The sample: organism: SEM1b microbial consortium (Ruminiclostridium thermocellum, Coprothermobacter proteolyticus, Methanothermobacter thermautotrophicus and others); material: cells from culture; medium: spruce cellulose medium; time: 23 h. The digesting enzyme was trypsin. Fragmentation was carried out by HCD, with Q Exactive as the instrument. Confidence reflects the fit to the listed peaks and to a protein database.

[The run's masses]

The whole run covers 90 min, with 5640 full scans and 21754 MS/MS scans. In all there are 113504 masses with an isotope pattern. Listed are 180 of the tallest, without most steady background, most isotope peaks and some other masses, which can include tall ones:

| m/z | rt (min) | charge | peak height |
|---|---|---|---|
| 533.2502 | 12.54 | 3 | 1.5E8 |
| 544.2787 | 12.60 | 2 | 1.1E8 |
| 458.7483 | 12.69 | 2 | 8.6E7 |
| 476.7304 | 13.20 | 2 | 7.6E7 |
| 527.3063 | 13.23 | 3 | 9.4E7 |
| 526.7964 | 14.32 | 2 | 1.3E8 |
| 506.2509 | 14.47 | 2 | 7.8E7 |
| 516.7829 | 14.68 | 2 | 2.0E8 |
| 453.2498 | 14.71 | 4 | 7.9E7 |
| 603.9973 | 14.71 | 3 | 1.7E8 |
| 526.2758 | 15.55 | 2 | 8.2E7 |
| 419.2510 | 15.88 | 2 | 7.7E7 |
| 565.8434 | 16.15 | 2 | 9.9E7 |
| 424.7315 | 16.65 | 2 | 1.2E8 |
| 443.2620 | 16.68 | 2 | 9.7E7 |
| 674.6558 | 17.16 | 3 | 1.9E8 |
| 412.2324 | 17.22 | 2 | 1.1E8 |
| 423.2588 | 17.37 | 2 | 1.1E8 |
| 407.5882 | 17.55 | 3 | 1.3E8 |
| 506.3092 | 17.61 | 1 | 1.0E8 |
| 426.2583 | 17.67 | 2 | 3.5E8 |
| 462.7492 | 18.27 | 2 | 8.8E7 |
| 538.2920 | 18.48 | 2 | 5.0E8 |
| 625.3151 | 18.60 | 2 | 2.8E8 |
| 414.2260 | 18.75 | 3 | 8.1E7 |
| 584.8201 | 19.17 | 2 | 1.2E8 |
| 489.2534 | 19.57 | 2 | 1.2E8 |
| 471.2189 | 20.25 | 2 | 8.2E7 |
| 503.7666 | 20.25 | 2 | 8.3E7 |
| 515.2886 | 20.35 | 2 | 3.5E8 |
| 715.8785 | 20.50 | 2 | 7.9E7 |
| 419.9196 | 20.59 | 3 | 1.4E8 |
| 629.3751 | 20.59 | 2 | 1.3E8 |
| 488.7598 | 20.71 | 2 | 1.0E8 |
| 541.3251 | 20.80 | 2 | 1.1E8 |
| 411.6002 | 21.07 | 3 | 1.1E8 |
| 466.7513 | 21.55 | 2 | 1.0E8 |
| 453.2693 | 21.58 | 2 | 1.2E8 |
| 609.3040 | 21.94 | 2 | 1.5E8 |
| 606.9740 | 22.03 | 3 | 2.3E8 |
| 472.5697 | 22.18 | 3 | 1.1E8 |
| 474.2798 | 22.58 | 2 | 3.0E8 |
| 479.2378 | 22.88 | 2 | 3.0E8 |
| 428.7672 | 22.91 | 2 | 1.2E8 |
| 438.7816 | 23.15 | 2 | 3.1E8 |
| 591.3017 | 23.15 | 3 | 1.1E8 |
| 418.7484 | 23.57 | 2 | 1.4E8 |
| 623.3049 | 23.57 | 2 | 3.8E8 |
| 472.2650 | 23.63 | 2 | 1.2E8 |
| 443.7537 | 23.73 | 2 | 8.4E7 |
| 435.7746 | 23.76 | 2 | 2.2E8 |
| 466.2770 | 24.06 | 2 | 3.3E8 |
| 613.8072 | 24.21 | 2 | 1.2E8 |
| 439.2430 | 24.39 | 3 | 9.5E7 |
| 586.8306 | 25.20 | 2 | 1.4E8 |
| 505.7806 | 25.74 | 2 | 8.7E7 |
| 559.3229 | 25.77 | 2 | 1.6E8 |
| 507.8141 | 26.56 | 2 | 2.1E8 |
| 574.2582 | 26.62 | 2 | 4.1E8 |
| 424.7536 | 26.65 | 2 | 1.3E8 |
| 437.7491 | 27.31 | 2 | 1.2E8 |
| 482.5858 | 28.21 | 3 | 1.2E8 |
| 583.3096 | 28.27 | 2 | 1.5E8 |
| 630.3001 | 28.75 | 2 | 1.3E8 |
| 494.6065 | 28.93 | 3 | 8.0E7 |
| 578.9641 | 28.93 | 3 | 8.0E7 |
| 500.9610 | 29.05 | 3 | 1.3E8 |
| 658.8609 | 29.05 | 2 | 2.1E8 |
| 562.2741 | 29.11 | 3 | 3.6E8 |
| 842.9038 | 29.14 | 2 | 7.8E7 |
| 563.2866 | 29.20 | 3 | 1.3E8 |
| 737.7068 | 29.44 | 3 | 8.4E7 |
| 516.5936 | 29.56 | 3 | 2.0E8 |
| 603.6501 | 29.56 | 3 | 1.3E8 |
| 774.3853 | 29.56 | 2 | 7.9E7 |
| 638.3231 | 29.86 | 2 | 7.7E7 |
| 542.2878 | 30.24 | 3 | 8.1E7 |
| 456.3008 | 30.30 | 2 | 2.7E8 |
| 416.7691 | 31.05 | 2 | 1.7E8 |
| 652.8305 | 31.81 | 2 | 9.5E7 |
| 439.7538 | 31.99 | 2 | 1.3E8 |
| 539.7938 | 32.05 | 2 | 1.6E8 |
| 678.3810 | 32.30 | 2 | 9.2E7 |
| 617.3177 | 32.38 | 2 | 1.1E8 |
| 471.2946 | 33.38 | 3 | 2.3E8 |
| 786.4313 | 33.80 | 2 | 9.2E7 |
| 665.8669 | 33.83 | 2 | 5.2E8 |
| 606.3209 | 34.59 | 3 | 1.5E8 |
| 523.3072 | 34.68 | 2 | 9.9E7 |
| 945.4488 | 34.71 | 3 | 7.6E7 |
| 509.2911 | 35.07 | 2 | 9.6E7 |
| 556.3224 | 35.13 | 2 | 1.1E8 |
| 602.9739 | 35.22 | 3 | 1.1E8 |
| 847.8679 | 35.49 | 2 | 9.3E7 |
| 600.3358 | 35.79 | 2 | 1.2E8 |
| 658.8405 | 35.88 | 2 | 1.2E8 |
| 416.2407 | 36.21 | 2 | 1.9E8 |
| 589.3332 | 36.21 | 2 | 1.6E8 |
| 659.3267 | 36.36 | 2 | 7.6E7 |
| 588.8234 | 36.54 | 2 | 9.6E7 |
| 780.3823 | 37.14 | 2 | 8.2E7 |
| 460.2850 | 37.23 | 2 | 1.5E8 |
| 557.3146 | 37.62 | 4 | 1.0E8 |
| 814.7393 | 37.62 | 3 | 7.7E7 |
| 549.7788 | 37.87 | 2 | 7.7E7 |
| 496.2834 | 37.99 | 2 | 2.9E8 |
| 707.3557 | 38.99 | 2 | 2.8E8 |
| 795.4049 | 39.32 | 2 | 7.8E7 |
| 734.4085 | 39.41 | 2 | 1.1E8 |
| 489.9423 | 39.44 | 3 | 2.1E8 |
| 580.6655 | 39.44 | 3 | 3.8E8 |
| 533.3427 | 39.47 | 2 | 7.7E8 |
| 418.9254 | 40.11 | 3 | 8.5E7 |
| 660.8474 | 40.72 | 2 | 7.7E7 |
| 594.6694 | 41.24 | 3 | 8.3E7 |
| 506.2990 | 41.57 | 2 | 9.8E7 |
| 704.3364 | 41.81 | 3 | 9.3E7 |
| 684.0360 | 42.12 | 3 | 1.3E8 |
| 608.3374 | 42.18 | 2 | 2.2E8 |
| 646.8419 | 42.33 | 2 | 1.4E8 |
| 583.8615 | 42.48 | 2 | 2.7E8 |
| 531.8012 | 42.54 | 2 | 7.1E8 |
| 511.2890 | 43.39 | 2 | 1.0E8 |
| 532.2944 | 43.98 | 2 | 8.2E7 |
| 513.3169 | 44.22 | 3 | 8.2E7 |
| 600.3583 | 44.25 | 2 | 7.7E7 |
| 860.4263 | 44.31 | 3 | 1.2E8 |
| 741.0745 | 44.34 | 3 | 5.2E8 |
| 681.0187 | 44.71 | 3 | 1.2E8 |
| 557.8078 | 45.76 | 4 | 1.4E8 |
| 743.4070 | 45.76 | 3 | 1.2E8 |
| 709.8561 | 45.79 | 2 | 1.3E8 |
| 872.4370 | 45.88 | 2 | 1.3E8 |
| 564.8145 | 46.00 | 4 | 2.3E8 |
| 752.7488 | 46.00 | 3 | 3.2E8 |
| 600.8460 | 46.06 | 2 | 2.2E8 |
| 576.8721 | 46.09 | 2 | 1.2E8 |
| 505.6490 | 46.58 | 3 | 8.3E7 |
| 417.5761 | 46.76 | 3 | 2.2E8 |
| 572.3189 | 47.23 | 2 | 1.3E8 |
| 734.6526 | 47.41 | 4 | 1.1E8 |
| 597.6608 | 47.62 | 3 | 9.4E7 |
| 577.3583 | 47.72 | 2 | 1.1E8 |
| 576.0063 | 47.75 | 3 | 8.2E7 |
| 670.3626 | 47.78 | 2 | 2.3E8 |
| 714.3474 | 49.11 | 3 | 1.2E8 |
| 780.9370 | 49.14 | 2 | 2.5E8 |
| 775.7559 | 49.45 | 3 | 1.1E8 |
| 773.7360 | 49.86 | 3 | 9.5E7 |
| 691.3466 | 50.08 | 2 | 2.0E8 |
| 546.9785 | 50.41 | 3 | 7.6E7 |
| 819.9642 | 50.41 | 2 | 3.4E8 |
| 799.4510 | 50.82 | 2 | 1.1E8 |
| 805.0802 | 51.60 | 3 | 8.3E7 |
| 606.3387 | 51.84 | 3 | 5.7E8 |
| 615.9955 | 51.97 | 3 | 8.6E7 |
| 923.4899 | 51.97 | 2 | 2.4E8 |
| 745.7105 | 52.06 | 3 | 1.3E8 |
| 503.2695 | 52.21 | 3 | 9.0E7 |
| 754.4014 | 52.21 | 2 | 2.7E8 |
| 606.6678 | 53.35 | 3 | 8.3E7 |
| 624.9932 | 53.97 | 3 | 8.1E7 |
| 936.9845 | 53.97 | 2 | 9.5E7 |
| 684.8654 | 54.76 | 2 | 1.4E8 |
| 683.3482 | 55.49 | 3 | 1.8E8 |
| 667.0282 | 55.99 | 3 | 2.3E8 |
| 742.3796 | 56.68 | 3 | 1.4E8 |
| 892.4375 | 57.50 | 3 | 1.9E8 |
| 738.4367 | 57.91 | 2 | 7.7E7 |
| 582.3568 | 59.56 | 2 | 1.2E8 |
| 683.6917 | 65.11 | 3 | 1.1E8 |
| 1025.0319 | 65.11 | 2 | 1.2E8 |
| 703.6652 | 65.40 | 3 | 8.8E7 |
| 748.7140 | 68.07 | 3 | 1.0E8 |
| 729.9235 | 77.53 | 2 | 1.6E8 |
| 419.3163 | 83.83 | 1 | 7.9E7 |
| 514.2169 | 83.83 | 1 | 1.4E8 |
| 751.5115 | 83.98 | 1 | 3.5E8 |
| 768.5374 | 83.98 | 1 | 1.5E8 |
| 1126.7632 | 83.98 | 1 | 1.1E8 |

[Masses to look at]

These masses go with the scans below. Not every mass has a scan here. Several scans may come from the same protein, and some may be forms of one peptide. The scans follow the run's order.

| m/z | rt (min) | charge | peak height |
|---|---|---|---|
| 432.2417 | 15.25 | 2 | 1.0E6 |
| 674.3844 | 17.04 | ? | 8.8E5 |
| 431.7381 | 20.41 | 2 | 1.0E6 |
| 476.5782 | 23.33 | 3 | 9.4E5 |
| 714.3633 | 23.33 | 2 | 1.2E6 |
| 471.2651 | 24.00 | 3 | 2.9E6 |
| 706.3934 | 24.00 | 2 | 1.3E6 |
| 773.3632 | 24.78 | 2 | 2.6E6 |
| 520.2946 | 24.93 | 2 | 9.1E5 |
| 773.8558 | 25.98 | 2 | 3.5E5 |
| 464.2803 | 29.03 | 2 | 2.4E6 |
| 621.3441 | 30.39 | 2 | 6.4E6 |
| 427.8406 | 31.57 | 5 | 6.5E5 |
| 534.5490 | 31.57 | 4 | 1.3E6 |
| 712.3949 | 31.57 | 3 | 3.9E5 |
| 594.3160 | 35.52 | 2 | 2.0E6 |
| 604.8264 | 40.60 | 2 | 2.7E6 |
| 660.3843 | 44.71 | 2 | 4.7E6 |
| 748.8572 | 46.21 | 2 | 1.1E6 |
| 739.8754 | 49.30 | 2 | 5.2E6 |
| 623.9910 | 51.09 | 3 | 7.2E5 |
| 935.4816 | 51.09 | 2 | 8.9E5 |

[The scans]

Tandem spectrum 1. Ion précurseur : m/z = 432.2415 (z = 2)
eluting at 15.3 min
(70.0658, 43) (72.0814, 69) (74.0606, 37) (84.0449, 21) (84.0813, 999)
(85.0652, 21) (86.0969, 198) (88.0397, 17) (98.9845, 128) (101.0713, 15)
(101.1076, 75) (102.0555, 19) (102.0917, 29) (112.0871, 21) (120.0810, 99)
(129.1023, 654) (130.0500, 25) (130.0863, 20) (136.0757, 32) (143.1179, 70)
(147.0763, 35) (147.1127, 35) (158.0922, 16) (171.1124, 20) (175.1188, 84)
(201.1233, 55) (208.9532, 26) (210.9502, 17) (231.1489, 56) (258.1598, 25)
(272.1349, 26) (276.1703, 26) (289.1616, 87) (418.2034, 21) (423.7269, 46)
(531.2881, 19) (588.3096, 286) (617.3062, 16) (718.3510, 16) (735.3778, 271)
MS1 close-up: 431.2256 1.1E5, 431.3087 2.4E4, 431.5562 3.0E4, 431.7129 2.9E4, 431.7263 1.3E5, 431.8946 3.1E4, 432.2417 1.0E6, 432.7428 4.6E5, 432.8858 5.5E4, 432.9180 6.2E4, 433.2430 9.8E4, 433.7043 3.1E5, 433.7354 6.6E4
Annotated peaks:
84.0449: E-H2O immonium
84.0813: K-NH3 immonium
86.0969: L/I immonium
101.1076: a1
102.0555: E immonium
112.0871: R-NH3 immonium
120.0810: F immonium
158.0922: y1-NH3
175.1188: y1
258.1598: b2-H2O
272.1349: y2-NH3
276.1703: b2
289.1616: y2
418.2034: y3
423.7269: precursor-NH3^2
531.2881: y4
588.3096: y5
718.3510: y6-NH3
735.3778: y6
Proposed sequence: KFGLENR (confidence 99%)
Source protein: Glycosyl transferase group 1 (Cthe_3114, A3DK30, Acetivibrio thermocellus)

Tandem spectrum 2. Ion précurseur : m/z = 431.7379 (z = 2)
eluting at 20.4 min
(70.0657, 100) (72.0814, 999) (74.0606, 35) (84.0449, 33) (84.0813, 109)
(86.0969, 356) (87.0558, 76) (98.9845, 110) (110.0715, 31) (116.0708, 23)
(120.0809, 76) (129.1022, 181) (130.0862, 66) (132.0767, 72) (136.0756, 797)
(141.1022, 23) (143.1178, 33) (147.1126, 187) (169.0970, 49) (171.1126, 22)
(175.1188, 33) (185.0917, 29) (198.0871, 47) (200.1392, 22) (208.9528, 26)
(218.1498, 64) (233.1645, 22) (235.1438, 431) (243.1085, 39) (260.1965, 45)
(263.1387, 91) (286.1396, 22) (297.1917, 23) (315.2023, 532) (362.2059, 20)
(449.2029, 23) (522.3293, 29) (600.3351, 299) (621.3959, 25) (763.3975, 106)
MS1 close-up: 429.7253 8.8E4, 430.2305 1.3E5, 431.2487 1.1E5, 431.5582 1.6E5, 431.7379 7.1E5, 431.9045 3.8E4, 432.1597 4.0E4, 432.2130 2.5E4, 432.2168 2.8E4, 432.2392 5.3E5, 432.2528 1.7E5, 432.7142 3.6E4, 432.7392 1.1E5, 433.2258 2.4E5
Annotated peaks:
70.0657: P immonium
72.0814: V immonium
84.0813: K-NH3 immonium
86.0969: L/I immonium
129.1022: y1-H2O
130.0862: y1-NH3
136.0756: Y immonium
141.1022: internal-PA-CO
143.1178: internal-GI-CO
147.1126: y1
169.0970: internal-PA
171.1126: internal-GI
200.1392: y2-H2O
218.1498: y2
235.1438: a2
263.1387: b2
286.1396: internal-GID
297.1917: y3-H2O
315.2023: y3
449.2029: internal-YGID
600.3351: y6
763.3975: y7
Proposed sequence: VYGIDPAK (confidence 85%); or something unlisted (confidence 15%)
Source protein: Glycosyl transferase group 1 (Cthe_3114, A3DK30, Acetivibrio thermocellus)

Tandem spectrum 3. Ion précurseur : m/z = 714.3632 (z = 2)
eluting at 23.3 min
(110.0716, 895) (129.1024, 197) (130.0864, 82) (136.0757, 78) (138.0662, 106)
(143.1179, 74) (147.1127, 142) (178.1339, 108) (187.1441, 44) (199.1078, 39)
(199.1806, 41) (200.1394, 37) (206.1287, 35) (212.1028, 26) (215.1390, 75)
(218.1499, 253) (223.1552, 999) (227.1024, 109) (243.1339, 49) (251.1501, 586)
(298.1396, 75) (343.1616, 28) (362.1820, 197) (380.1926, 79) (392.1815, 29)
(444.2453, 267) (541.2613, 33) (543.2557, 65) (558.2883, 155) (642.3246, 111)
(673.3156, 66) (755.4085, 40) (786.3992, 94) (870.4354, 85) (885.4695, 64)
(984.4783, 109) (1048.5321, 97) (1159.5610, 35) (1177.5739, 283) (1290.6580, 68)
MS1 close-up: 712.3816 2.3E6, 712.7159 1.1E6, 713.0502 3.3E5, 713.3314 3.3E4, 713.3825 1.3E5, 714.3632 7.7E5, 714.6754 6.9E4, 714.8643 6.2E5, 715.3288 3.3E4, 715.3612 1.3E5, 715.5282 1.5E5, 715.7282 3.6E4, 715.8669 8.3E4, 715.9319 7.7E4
Annotated peaks:
110.0716: H immonium
129.1024: y1-H2O
130.0864: y1-NH3
136.0757: Y immonium
147.1127: y1
199.1078: internal-PE-CO
200.1394: y2-H2O
212.1028: internal-NP
215.1390: internal-IE-CO
218.1499: y2
223.1552: a2
227.1024: internal-PE
243.1339: internal-IE
251.1501: b2
298.1396: internal-PEA
343.1616: internal-LDN
362.1820: b3-H2O
380.1926: b3
392.1815: internal-EYV
444.2453: y4
543.2557: b4
558.2883: y5
642.3246: b5
673.3156: y6
755.4085: b6
786.3992: y7
870.4354: b7
885.4695: y8
984.4783: b8
1048.5321: y9
1159.5610: y10-H2O
1177.5739: y10
1290.6580: y11
Proposed sequence: HIEYVLDNPEAK (confidence 99%)
Source protein: Glycosyl transferase group 1 (Cthe_3114, A3DK30, Acetivibrio thermocellus)

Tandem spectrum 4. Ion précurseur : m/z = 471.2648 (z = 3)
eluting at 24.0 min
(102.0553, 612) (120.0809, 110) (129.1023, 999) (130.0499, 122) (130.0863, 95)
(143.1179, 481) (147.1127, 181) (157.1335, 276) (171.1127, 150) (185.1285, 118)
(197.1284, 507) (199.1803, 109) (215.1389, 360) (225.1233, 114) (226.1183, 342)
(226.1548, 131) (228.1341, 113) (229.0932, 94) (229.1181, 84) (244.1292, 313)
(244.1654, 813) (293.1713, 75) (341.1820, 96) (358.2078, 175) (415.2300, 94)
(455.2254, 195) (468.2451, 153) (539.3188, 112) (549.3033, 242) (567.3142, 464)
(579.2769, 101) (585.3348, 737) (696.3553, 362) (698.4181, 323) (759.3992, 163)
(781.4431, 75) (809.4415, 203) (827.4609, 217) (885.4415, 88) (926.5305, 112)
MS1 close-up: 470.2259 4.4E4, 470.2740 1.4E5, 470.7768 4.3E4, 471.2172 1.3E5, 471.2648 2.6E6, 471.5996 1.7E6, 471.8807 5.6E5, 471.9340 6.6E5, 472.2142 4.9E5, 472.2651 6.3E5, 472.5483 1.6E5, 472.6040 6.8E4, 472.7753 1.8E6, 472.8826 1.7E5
Annotated peaks:
102.0553: a1
129.1023: y1-H2O
130.0863: y1-NH3
147.1127: y1
215.1389: a2
225.1233: b2-H2O
226.1548: y2-H2O
228.1341: internal-IN
229.0932: internal-NN
229.1181: internal-LD
244.1292: internal-DK
244.1654: y2
341.1820: y3-NH3
358.2078: y3
455.2254: y4-NH3
468.2451: b4-H2O
567.3142: b5-H2O
696.3553: b6-H2O
698.4181: y6
809.4415: b7-H2O
926.5305: y8
Proposed sequence: ELDKVELINNPK (confidence 99%)
Source protein: Glycosyl transferase group 1 (Cthe_3114, A3DK30, Acetivibrio thermocellus)

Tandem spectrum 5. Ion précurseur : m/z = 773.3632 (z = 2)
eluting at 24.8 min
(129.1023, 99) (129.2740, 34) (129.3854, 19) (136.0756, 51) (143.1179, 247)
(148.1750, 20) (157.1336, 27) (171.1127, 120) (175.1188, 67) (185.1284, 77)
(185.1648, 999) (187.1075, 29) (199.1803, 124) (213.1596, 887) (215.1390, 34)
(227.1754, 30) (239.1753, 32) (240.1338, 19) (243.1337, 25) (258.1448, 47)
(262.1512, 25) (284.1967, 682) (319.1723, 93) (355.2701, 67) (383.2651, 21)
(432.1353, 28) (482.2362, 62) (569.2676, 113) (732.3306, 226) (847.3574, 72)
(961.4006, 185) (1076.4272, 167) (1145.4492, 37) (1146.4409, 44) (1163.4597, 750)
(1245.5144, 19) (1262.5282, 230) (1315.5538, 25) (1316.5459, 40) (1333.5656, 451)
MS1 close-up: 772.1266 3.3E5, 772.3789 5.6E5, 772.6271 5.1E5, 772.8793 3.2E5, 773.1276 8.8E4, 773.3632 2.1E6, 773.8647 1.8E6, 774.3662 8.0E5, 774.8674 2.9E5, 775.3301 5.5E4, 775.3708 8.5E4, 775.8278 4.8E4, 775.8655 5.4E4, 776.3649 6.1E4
Annotated peaks:
136.0756: Y immonium
143.1179: internal-AV-CO
157.1336: internal-IA-CO
171.1127: internal-AV
175.1188: y1
185.1284: internal-IA
185.1648: a2
187.1075: internal-VS
213.1596: b2
240.1338: internal-AVS-H2O
258.1448: internal-AVS
262.1512: y2
284.1967: b3
319.1723: y3
355.2701: a4
383.2651: b4
432.1353: internal-SDND
482.2362: y4
569.2676: y5
732.3306: y6
847.3574: y7
961.4006: y8
1076.4272: y9
1145.4492: y10-H2O
1146.4409: y10-NH3
1163.4597: y10
1262.5282: y11
1315.5538: y12-H2O
1316.5459: y12-NH3
1333.5656: y12
Proposed sequence: VIAVSDNDYSYGSR (confidence 99%)
Source protein: Glycosyl transferase group 1 (Cthe_3114, A3DK30, Acetivibrio thermocellus)

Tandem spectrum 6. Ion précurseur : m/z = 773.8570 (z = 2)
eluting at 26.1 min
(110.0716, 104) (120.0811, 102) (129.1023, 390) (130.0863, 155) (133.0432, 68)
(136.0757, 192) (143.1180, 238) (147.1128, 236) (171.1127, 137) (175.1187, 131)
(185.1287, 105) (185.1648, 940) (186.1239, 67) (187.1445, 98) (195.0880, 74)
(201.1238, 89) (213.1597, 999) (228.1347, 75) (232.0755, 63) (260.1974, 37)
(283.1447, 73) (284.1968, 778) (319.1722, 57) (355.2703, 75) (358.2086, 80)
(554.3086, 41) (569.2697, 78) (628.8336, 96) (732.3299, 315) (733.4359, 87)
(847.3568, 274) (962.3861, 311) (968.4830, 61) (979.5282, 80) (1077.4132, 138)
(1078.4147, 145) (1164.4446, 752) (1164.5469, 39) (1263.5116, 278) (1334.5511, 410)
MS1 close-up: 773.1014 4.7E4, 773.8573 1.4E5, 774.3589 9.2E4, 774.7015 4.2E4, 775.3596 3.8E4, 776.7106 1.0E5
Compared with scan 5, this peptide measures about 0.99 Da heavier. Recurring here: scan 5's b2, b3, y1, y3, y5, y6 and y7. Moved by the same mass: that scan's y8 to 962.3861, y9 to 1077.4132, y10 to 1164.4446, y11 to 1263.5116, y12 to 1334.5511.
Annotated peaks:
136.0757: Y immonium
143.1180: internal-AV-CO
171.1127: internal-AV
175.1187: y1
185.1287: internal-IA
185.1648: a2
213.1597: b2
284.1968: b3
319.1722: y3
569.2697: y5
732.3299: y6
847.3568: y7
962.3861: y8
1077.4132: y9
1078.4147: y9 13C
1164.4446: y10
1263.5116: y11
1334.5511: y12
Proposed sequence: VIAVSDN[Deamidated]DYSYGSR (confidence 99%)
Source protein: Glycosyl transferase group 1 (Cthe_3114, A3DK30, Acetivibrio thermocellus)

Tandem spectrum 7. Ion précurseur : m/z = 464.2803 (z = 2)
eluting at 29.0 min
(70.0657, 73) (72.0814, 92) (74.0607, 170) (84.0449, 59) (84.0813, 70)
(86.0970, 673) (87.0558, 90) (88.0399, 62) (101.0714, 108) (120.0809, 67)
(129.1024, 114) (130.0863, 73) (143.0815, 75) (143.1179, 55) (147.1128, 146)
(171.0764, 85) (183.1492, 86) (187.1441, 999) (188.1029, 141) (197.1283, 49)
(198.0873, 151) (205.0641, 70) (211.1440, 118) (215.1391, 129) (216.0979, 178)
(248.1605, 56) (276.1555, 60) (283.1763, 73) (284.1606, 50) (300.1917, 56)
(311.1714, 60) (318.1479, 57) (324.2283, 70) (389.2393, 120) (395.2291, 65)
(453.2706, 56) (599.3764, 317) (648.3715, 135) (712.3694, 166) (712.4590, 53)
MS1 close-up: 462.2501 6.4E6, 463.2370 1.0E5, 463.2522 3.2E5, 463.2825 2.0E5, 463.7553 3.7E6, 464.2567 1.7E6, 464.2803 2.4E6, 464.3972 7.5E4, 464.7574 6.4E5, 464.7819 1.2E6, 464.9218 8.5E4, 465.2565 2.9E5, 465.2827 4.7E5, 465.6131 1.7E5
Annotated peaks:
70.0657: P immonium
74.0607: T immonium
84.0449: E-H2O immonium
84.0813: K-NH3 immonium
86.0970: L/I immonium
87.0558: a1
129.1024: y1-H2O
130.0863: y1-NH3
147.1128: y1
183.1492: internal-IP-CO
187.1441: internal-TI-CO
188.1029: a2
197.1283: internal-TI-H2O
198.0873: b2-H2O
211.1440: internal-IP
215.1391: internal-TI
216.0979: b2
276.1555: y2
300.1917: y5^2
311.1714: b3-H2O
324.2283: internal-IPI
389.2393: y3
453.2706: internal-PILE
599.3764: y5
712.4590: y6
Proposed sequence: NTIPILEK (confidence 95%)
Source protein: Glycosyl transferase group 1 (Cthe_3114, A3DK30, Acetivibrio thermocellus)

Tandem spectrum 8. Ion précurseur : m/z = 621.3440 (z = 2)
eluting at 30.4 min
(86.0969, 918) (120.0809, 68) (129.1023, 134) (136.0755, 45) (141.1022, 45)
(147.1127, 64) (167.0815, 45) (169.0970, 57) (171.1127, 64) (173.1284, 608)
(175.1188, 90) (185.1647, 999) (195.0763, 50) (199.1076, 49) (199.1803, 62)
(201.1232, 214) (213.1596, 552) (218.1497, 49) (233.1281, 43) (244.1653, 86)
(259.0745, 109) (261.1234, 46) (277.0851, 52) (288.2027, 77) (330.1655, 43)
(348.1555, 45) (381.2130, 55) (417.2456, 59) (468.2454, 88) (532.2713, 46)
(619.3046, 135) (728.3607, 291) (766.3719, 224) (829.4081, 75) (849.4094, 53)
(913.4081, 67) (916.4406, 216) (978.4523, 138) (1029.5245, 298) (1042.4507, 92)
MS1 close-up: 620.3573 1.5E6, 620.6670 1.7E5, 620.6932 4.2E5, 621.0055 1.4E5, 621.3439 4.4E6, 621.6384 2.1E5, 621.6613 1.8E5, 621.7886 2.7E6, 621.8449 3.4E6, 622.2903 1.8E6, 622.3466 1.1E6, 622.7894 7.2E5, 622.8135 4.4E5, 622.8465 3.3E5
Annotated peaks:
86.0969: L/I immonium
129.1023: y1-H2O
136.0755: Y immonium
147.1127: y1
171.1127: internal-TP-CO
185.1647: a2
199.1076: internal-TP
201.1232: y2-NH3
213.1596: b2
218.1497: y2
233.1281: internal-PY-CO
261.1234: internal-PY
348.1555: internal-PYS
381.2130: y3
468.2454: y4
728.3607: y6
829.4081: y7
916.4406: y8
1029.5245: y9
Proposed sequence: VIISTPYSYAK (confidence 99%)
Source protein: Glycosyl transferase group 1 (Cthe_3114, A3DK30, Acetivibrio thermocellus)

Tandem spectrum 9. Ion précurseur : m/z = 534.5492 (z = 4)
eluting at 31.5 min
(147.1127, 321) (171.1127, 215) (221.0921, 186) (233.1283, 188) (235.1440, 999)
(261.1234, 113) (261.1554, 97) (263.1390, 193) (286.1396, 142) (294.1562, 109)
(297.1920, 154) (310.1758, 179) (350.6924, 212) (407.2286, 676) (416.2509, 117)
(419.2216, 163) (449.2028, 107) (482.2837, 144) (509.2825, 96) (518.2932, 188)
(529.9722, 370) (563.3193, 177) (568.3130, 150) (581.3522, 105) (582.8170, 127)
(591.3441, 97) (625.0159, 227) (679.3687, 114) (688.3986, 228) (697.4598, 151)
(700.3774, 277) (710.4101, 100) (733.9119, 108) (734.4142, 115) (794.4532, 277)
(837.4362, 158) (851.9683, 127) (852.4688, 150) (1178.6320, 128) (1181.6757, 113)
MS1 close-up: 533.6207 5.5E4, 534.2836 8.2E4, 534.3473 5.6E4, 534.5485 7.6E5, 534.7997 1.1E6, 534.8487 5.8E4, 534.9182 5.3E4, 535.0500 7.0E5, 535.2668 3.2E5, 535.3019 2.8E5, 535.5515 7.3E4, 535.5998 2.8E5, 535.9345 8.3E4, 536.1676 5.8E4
Annotated peaks:
147.1127: y1
171.1127: internal-GI
221.0921: internal-YG
233.1283: internal-PY-CO
235.1440: a2
261.1234: internal-PY
263.1390: b2
286.1396: internal-GID
294.1562: internal-HGV
297.1920: internal-PAK
310.1758: y2
350.6924: y6^2
407.2286: y3
419.2216: y7^2
449.2028: internal-YGID
529.9722: y14^3
563.3193: y5
568.3130: y15^3
625.0159: y17^3
679.3687: y18^3
700.3774: y6
710.4101: y12^2
794.4532: y14^2
837.4362: y7
851.9683: y15^2
852.4688: y15^2 13C
1178.6320: y10
Proposed sequence: VYGIDPAKIEVIHHGVPYK (confidence 99%)
Source protein: Glycosyl transferase group 1 (Cthe_3114, A3DK30, Acetivibrio thermocellus)

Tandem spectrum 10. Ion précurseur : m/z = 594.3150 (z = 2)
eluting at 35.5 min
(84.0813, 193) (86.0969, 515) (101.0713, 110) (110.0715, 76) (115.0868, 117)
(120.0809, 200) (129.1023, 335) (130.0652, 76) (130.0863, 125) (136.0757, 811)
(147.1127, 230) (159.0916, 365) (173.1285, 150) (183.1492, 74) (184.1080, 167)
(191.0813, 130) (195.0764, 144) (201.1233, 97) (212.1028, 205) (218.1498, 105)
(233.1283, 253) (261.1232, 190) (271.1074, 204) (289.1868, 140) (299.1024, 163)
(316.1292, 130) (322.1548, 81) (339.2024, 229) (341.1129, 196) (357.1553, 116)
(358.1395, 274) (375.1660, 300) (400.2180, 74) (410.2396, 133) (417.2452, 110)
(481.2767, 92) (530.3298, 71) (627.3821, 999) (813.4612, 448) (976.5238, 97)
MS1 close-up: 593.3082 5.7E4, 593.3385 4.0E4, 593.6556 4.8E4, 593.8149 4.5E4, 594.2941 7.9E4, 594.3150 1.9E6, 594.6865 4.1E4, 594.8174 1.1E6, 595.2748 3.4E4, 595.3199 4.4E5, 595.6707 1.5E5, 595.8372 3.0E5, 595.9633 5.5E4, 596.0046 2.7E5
Annotated peaks:
84.0813: K-NH3 immonium
86.0969: L/I immonium
101.0713: Q immonium
129.1023: y1-H2O
130.0863: y1-NH3
136.0757: Y immonium
147.1127: y1
159.0916: W immonium
184.1080: a2
195.0764: b2-NH3
201.1233: y2-NH3
212.1028: b2
218.1498: y2
233.1283: internal-PY-CO
261.1232: internal-PY
289.1868: y3
339.2024: internal-PLQ
357.1553: b3-H2O
358.1395: b3-NH3
375.1660: b3
400.2180: y4-NH3
410.2396: internal-PLQA
417.2452: y4
481.2767: internal-PLQAA
530.3298: y5
627.3821: y6
813.4612: y7
976.5238: y8
Proposed sequence: NPYWPLQAAK (confidence 99%)
Source protein: NADPH2 dehydrogenase (SAMN05660923_02390, A0A1H3C1Y6, Tepidimicrobium xylanilyticum)

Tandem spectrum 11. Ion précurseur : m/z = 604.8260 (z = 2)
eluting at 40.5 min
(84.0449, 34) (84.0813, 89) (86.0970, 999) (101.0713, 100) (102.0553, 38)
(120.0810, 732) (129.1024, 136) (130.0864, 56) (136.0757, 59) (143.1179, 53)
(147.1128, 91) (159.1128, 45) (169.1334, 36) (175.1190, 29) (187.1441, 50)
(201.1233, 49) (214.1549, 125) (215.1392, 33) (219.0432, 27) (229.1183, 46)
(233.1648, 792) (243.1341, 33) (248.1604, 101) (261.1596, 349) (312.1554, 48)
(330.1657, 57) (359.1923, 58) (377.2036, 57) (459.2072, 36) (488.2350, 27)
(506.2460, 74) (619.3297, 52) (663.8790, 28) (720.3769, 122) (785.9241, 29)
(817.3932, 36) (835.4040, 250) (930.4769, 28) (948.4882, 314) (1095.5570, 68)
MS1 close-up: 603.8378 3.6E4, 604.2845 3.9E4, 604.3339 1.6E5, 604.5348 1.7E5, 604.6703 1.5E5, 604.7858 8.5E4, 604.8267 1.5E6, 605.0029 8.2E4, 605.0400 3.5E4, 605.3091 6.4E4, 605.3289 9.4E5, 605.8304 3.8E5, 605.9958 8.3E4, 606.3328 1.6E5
Annotated peaks:
84.0449: E-H2O immonium
84.0813: K-NH3 immonium
86.0970: L/I immonium
102.0553: E immonium
120.0810: F immonium
129.1024: y1-H2O
130.0864: y1-NH3
147.1128: y1
187.1441: internal-TL-CO
201.1233: internal-ID-CO
215.1392: internal-TL
229.1183: internal-ID
233.1648: a2
243.1341: internal-LE
248.1604: y2
261.1596: b2
312.1554: internal-IDT-H2O
330.1657: internal-IDT
359.1923: y3-H2O
377.2036: y3
459.2072: internal-DTLE
488.2350: y4-H2O
506.2460: y4
619.3297: y5
720.3769: y6
817.3932: y7-H2O
835.4040: y7
930.4769: y8-H2O
948.4882: y8
1095.5570: y9
Proposed sequence: LFIDTLEETK (confidence 99%)
Source protein: Glycosyl transferase group 1 (Cthe_3114, A3DK30, Acetivibrio thermocellus)

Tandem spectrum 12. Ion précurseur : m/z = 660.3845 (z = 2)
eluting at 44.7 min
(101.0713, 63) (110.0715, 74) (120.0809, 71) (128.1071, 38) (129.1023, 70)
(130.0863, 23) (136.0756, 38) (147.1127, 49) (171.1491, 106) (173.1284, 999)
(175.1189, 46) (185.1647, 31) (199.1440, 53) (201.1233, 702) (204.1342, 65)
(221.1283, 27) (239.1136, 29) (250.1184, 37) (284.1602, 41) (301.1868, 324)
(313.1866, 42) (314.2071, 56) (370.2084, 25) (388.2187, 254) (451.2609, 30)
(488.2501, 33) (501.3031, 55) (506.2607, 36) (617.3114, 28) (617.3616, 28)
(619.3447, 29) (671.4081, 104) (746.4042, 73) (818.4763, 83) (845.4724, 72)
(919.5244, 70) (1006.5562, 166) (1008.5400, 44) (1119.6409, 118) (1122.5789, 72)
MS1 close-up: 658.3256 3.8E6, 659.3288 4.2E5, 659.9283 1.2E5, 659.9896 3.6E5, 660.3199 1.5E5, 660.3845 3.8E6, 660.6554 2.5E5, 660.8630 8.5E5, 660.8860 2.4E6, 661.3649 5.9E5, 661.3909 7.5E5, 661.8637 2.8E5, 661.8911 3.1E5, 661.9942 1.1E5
Annotated peaks:
120.0809: F immonium
129.1023: y1-H2O
130.0863: y1-NH3
147.1127: y1
173.1284: a2
201.1233: b2
204.1342: y2
284.1602: y3-NH3
301.1868: y3
314.2071: b3
370.2084: y4-H2O
388.2187: y4
451.2609: y9-H2O^2
501.3031: y5
671.4081: y7
818.4763: y8
919.5244: y9
1006.5562: y10
1119.6409: y11
Proposed sequence: TVISTFGLISPGK (confidence 99%)
Source protein: Glycosyl transferase group 1 (Cthe_3114, A3DK30, Acetivibrio thermocellus)

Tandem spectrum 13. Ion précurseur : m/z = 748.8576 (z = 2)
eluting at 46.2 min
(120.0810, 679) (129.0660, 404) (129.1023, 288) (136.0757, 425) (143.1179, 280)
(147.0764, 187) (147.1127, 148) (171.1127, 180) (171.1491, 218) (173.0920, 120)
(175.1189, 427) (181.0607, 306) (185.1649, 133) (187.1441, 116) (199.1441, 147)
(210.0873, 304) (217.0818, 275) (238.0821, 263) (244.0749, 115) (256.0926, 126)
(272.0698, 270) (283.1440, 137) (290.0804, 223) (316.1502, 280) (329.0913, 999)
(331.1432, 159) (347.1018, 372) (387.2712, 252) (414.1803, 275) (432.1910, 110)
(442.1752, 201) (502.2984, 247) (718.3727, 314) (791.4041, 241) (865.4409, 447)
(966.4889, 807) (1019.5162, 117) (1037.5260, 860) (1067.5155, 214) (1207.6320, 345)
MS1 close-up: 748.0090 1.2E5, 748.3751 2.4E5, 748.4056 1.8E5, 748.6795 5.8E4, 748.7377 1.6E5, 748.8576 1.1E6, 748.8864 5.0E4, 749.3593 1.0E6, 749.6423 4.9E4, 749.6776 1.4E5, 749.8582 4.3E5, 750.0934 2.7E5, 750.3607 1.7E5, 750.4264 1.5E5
Annotated peaks:
120.0810: F immonium
143.1179: internal-GL-CO
171.1127: internal-GL
173.0920: internal-AT
175.1189: y1
217.0818: internal-TD
272.0698: b2-H2O
290.0804: b2
329.0913: b3-H2O
331.1432: internal-C[Carbamidomethyl]GL
347.1018: b3
387.2712: y3
442.1752: b4-H2O
502.2984: y4
718.3727: y6
865.4409: y7
966.4889: y8
1019.5162: y9-H2O
1037.5260: y9
1207.6320: y11
Proposed sequence: EC[Carbamidomethyl]GLATFTDDLVR (confidence 99%)
Source protein: Glycosyl transferase group 1 (Cthe_3114, A3DK30, Acetivibrio thermocellus)

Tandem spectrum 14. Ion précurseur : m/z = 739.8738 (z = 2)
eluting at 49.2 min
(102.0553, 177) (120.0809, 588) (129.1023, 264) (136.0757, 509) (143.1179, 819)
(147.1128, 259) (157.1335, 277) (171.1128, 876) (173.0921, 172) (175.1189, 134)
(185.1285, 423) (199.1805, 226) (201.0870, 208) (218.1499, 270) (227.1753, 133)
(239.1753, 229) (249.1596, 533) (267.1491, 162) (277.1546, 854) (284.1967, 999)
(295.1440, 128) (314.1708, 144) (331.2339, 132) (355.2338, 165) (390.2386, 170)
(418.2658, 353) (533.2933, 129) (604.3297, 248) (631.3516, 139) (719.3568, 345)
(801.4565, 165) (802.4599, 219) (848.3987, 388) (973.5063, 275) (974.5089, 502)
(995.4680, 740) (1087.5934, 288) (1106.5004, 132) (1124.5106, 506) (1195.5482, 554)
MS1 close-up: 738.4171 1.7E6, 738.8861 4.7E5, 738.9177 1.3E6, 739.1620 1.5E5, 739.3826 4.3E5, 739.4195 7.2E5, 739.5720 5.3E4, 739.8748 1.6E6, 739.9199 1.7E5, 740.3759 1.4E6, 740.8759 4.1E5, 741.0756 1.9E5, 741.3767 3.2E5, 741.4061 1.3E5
Annotated peaks:
102.0553: E immonium
120.0809: F immonium
129.1023: y1-H2O
143.1179: a2
147.1128: y1
157.1335: internal-LA-CO
171.1128: b2
173.0921: internal-AE-CO
185.1285: internal-LA
199.1805: internal-LL-CO
201.0870: internal-AE
218.1499: y2
227.1753: internal-LL
284.1967: b3
314.1708: internal-LAE
331.2339: y3
355.2338: b4
418.2658: y4
533.2933: y5
604.3297: y6
719.3568: y7
848.3987: y8
995.4680: y9
1106.5004: y10-H2O
1124.5106: y10
1195.5482: y11
Proposed sequence: GLLAEFEDADSLAK (confidence 99%)
Source protein: Glycosyl transferase group 1 (Cthe_3114, A3DK30, Acetivibrio thermocellus)

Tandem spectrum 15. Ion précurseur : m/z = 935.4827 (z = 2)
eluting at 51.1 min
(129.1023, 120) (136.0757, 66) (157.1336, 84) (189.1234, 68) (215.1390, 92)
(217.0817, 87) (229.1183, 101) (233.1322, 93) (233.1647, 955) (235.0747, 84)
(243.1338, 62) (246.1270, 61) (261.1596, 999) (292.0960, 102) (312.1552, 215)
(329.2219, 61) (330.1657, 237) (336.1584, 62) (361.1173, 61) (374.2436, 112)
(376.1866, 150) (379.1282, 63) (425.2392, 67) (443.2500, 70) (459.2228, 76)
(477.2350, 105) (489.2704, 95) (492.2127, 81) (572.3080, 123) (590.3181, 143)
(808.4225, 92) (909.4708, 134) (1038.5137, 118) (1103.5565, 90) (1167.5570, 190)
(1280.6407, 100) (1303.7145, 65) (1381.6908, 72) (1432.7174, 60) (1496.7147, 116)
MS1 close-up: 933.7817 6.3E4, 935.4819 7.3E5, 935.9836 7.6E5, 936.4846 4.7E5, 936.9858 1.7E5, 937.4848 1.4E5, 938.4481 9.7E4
Compared with scan 11, this peptide measures about 661.31 Da heavier. The peaks in common include that scan's b2. Shifted by that mass: that scan's y1 to 808.4225 (y8 here), y2 to 909.4708 (y9 here), y3 to 1038.5137 (y10 here), y4 to 1167.5570 (y11 here), y5 to 1280.6407 (y12 here).
Annotated peaks:
189.1234: y2
215.1390: internal-TL
217.0817: internal-DT
229.1183: internal-ID
233.1647: a2
235.0747: internal-SM[Oxidation]
243.1338: internal-LE
261.1596: b2
292.0960: internal-GSM[Oxidation]
312.1552: internal-IDT-H2O
330.1657: internal-IDT
336.1584: y3
374.2436: b3
376.1866: internal-FID
379.1282: internal-SGSM[Oxidation]
443.2500: internal-IDTL
477.2350: internal-FIDT
489.2704: b4
572.3080: b5-H2O
590.3181: b5
808.4225: y8
909.4708: y9
1038.5137: y10
1103.5565: y11-CH4SO
1167.5570: y11
1280.6407: y12
1303.7145: b11
1381.6908: y13
1432.7174: y14-CH4SO
1496.7147: y14
Proposed sequence: LFIDTLEETKLSGSM[Oxidation]IG (confidence 99%)
Source protein: Glycosyl transferase group 1 (Cthe_3114, A3DK30, Acetivibrio thermocellus)

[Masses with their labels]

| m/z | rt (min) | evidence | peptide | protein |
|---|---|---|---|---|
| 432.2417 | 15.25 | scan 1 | KFGLENR | Glycosyl transferase group 1 (A3DK30) |
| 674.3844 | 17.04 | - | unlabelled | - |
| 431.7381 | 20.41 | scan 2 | VYGIDPAK | Glycosyl transferase group 1 (A3DK30) |
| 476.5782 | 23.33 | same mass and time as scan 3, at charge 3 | HIEYVLDNPEAK | Glycosyl transferase group 1 (A3DK30) |
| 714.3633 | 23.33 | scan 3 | HIEYVLDNPEAK | Glycosyl transferase group 1 (A3DK30) |
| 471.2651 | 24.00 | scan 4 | ELDKVELINNPK | Glycosyl transferase group 1 (A3DK30) |
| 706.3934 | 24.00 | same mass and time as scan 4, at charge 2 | ELDKVELINNPK | Glycosyl transferase group 1 (A3DK30) |
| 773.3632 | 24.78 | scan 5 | VIAVSDNDYSYGSR | Glycosyl transferase group 1 (A3DK30) |
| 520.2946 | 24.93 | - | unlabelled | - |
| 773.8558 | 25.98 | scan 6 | VIAVSDN[Deamidated]DYSYGSR | Glycosyl transferase group 1 (A3DK30) |
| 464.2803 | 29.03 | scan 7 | NTIPILEK | Glycosyl transferase group 1 (A3DK30) |
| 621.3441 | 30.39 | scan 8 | VIISTPYSYAK | Glycosyl transferase group 1 (A3DK30) |
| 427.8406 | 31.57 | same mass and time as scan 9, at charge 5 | VYGIDPAKIEVIHHGVPYK | Glycosyl transferase group 1 (A3DK30) |
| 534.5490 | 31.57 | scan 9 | VYGIDPAKIEVIHHGVPYK | Glycosyl transferase group 1 (A3DK30) |
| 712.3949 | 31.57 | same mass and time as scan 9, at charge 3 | VYGIDPAKIEVIHHGVPYK | Glycosyl transferase group 1 (A3DK30) |
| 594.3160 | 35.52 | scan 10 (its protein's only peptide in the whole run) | NPYWPLQAAK | NADPH2 dehydrogenase (A0A1H3C1Y6) (rests on one peptide) |
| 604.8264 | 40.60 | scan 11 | LFIDTLEETK | Glycosyl transferase group 1 (A3DK30) |
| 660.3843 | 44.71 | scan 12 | TVISTFGLISPGK | Glycosyl transferase group 1 (A3DK30) |
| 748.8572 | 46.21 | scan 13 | EC[Carbamidomethyl]GLATFTDDLVR | Glycosyl transferase group 1 (A3DK30) |
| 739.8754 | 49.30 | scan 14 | GLLAEFEDADSLAK | Glycosyl transferase group 1 (A3DK30) |
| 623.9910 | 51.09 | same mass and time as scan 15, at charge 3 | LFIDTLEETKLSGSM[Oxidation]IG | Glycosyl transferase group 1 (A3DK30) |
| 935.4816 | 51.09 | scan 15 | LFIDTLEETKLSGSM[Oxidation]IG | Glycosyl transferase group 1 (A3DK30) |

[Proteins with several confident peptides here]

- Scans 1, 2, 3, 4, 5, 6, 7, 8, 9, 11, 12, 13, 14 and 15: 13 peptides of Glycosyl transferase group 1 (Cthe_3114, A3DK30, Acetivibrio thermocellus). These scans cover residues 19-57, 148-174, 185-204, 306-316, 324-349 and 375-391 of its 391 residues.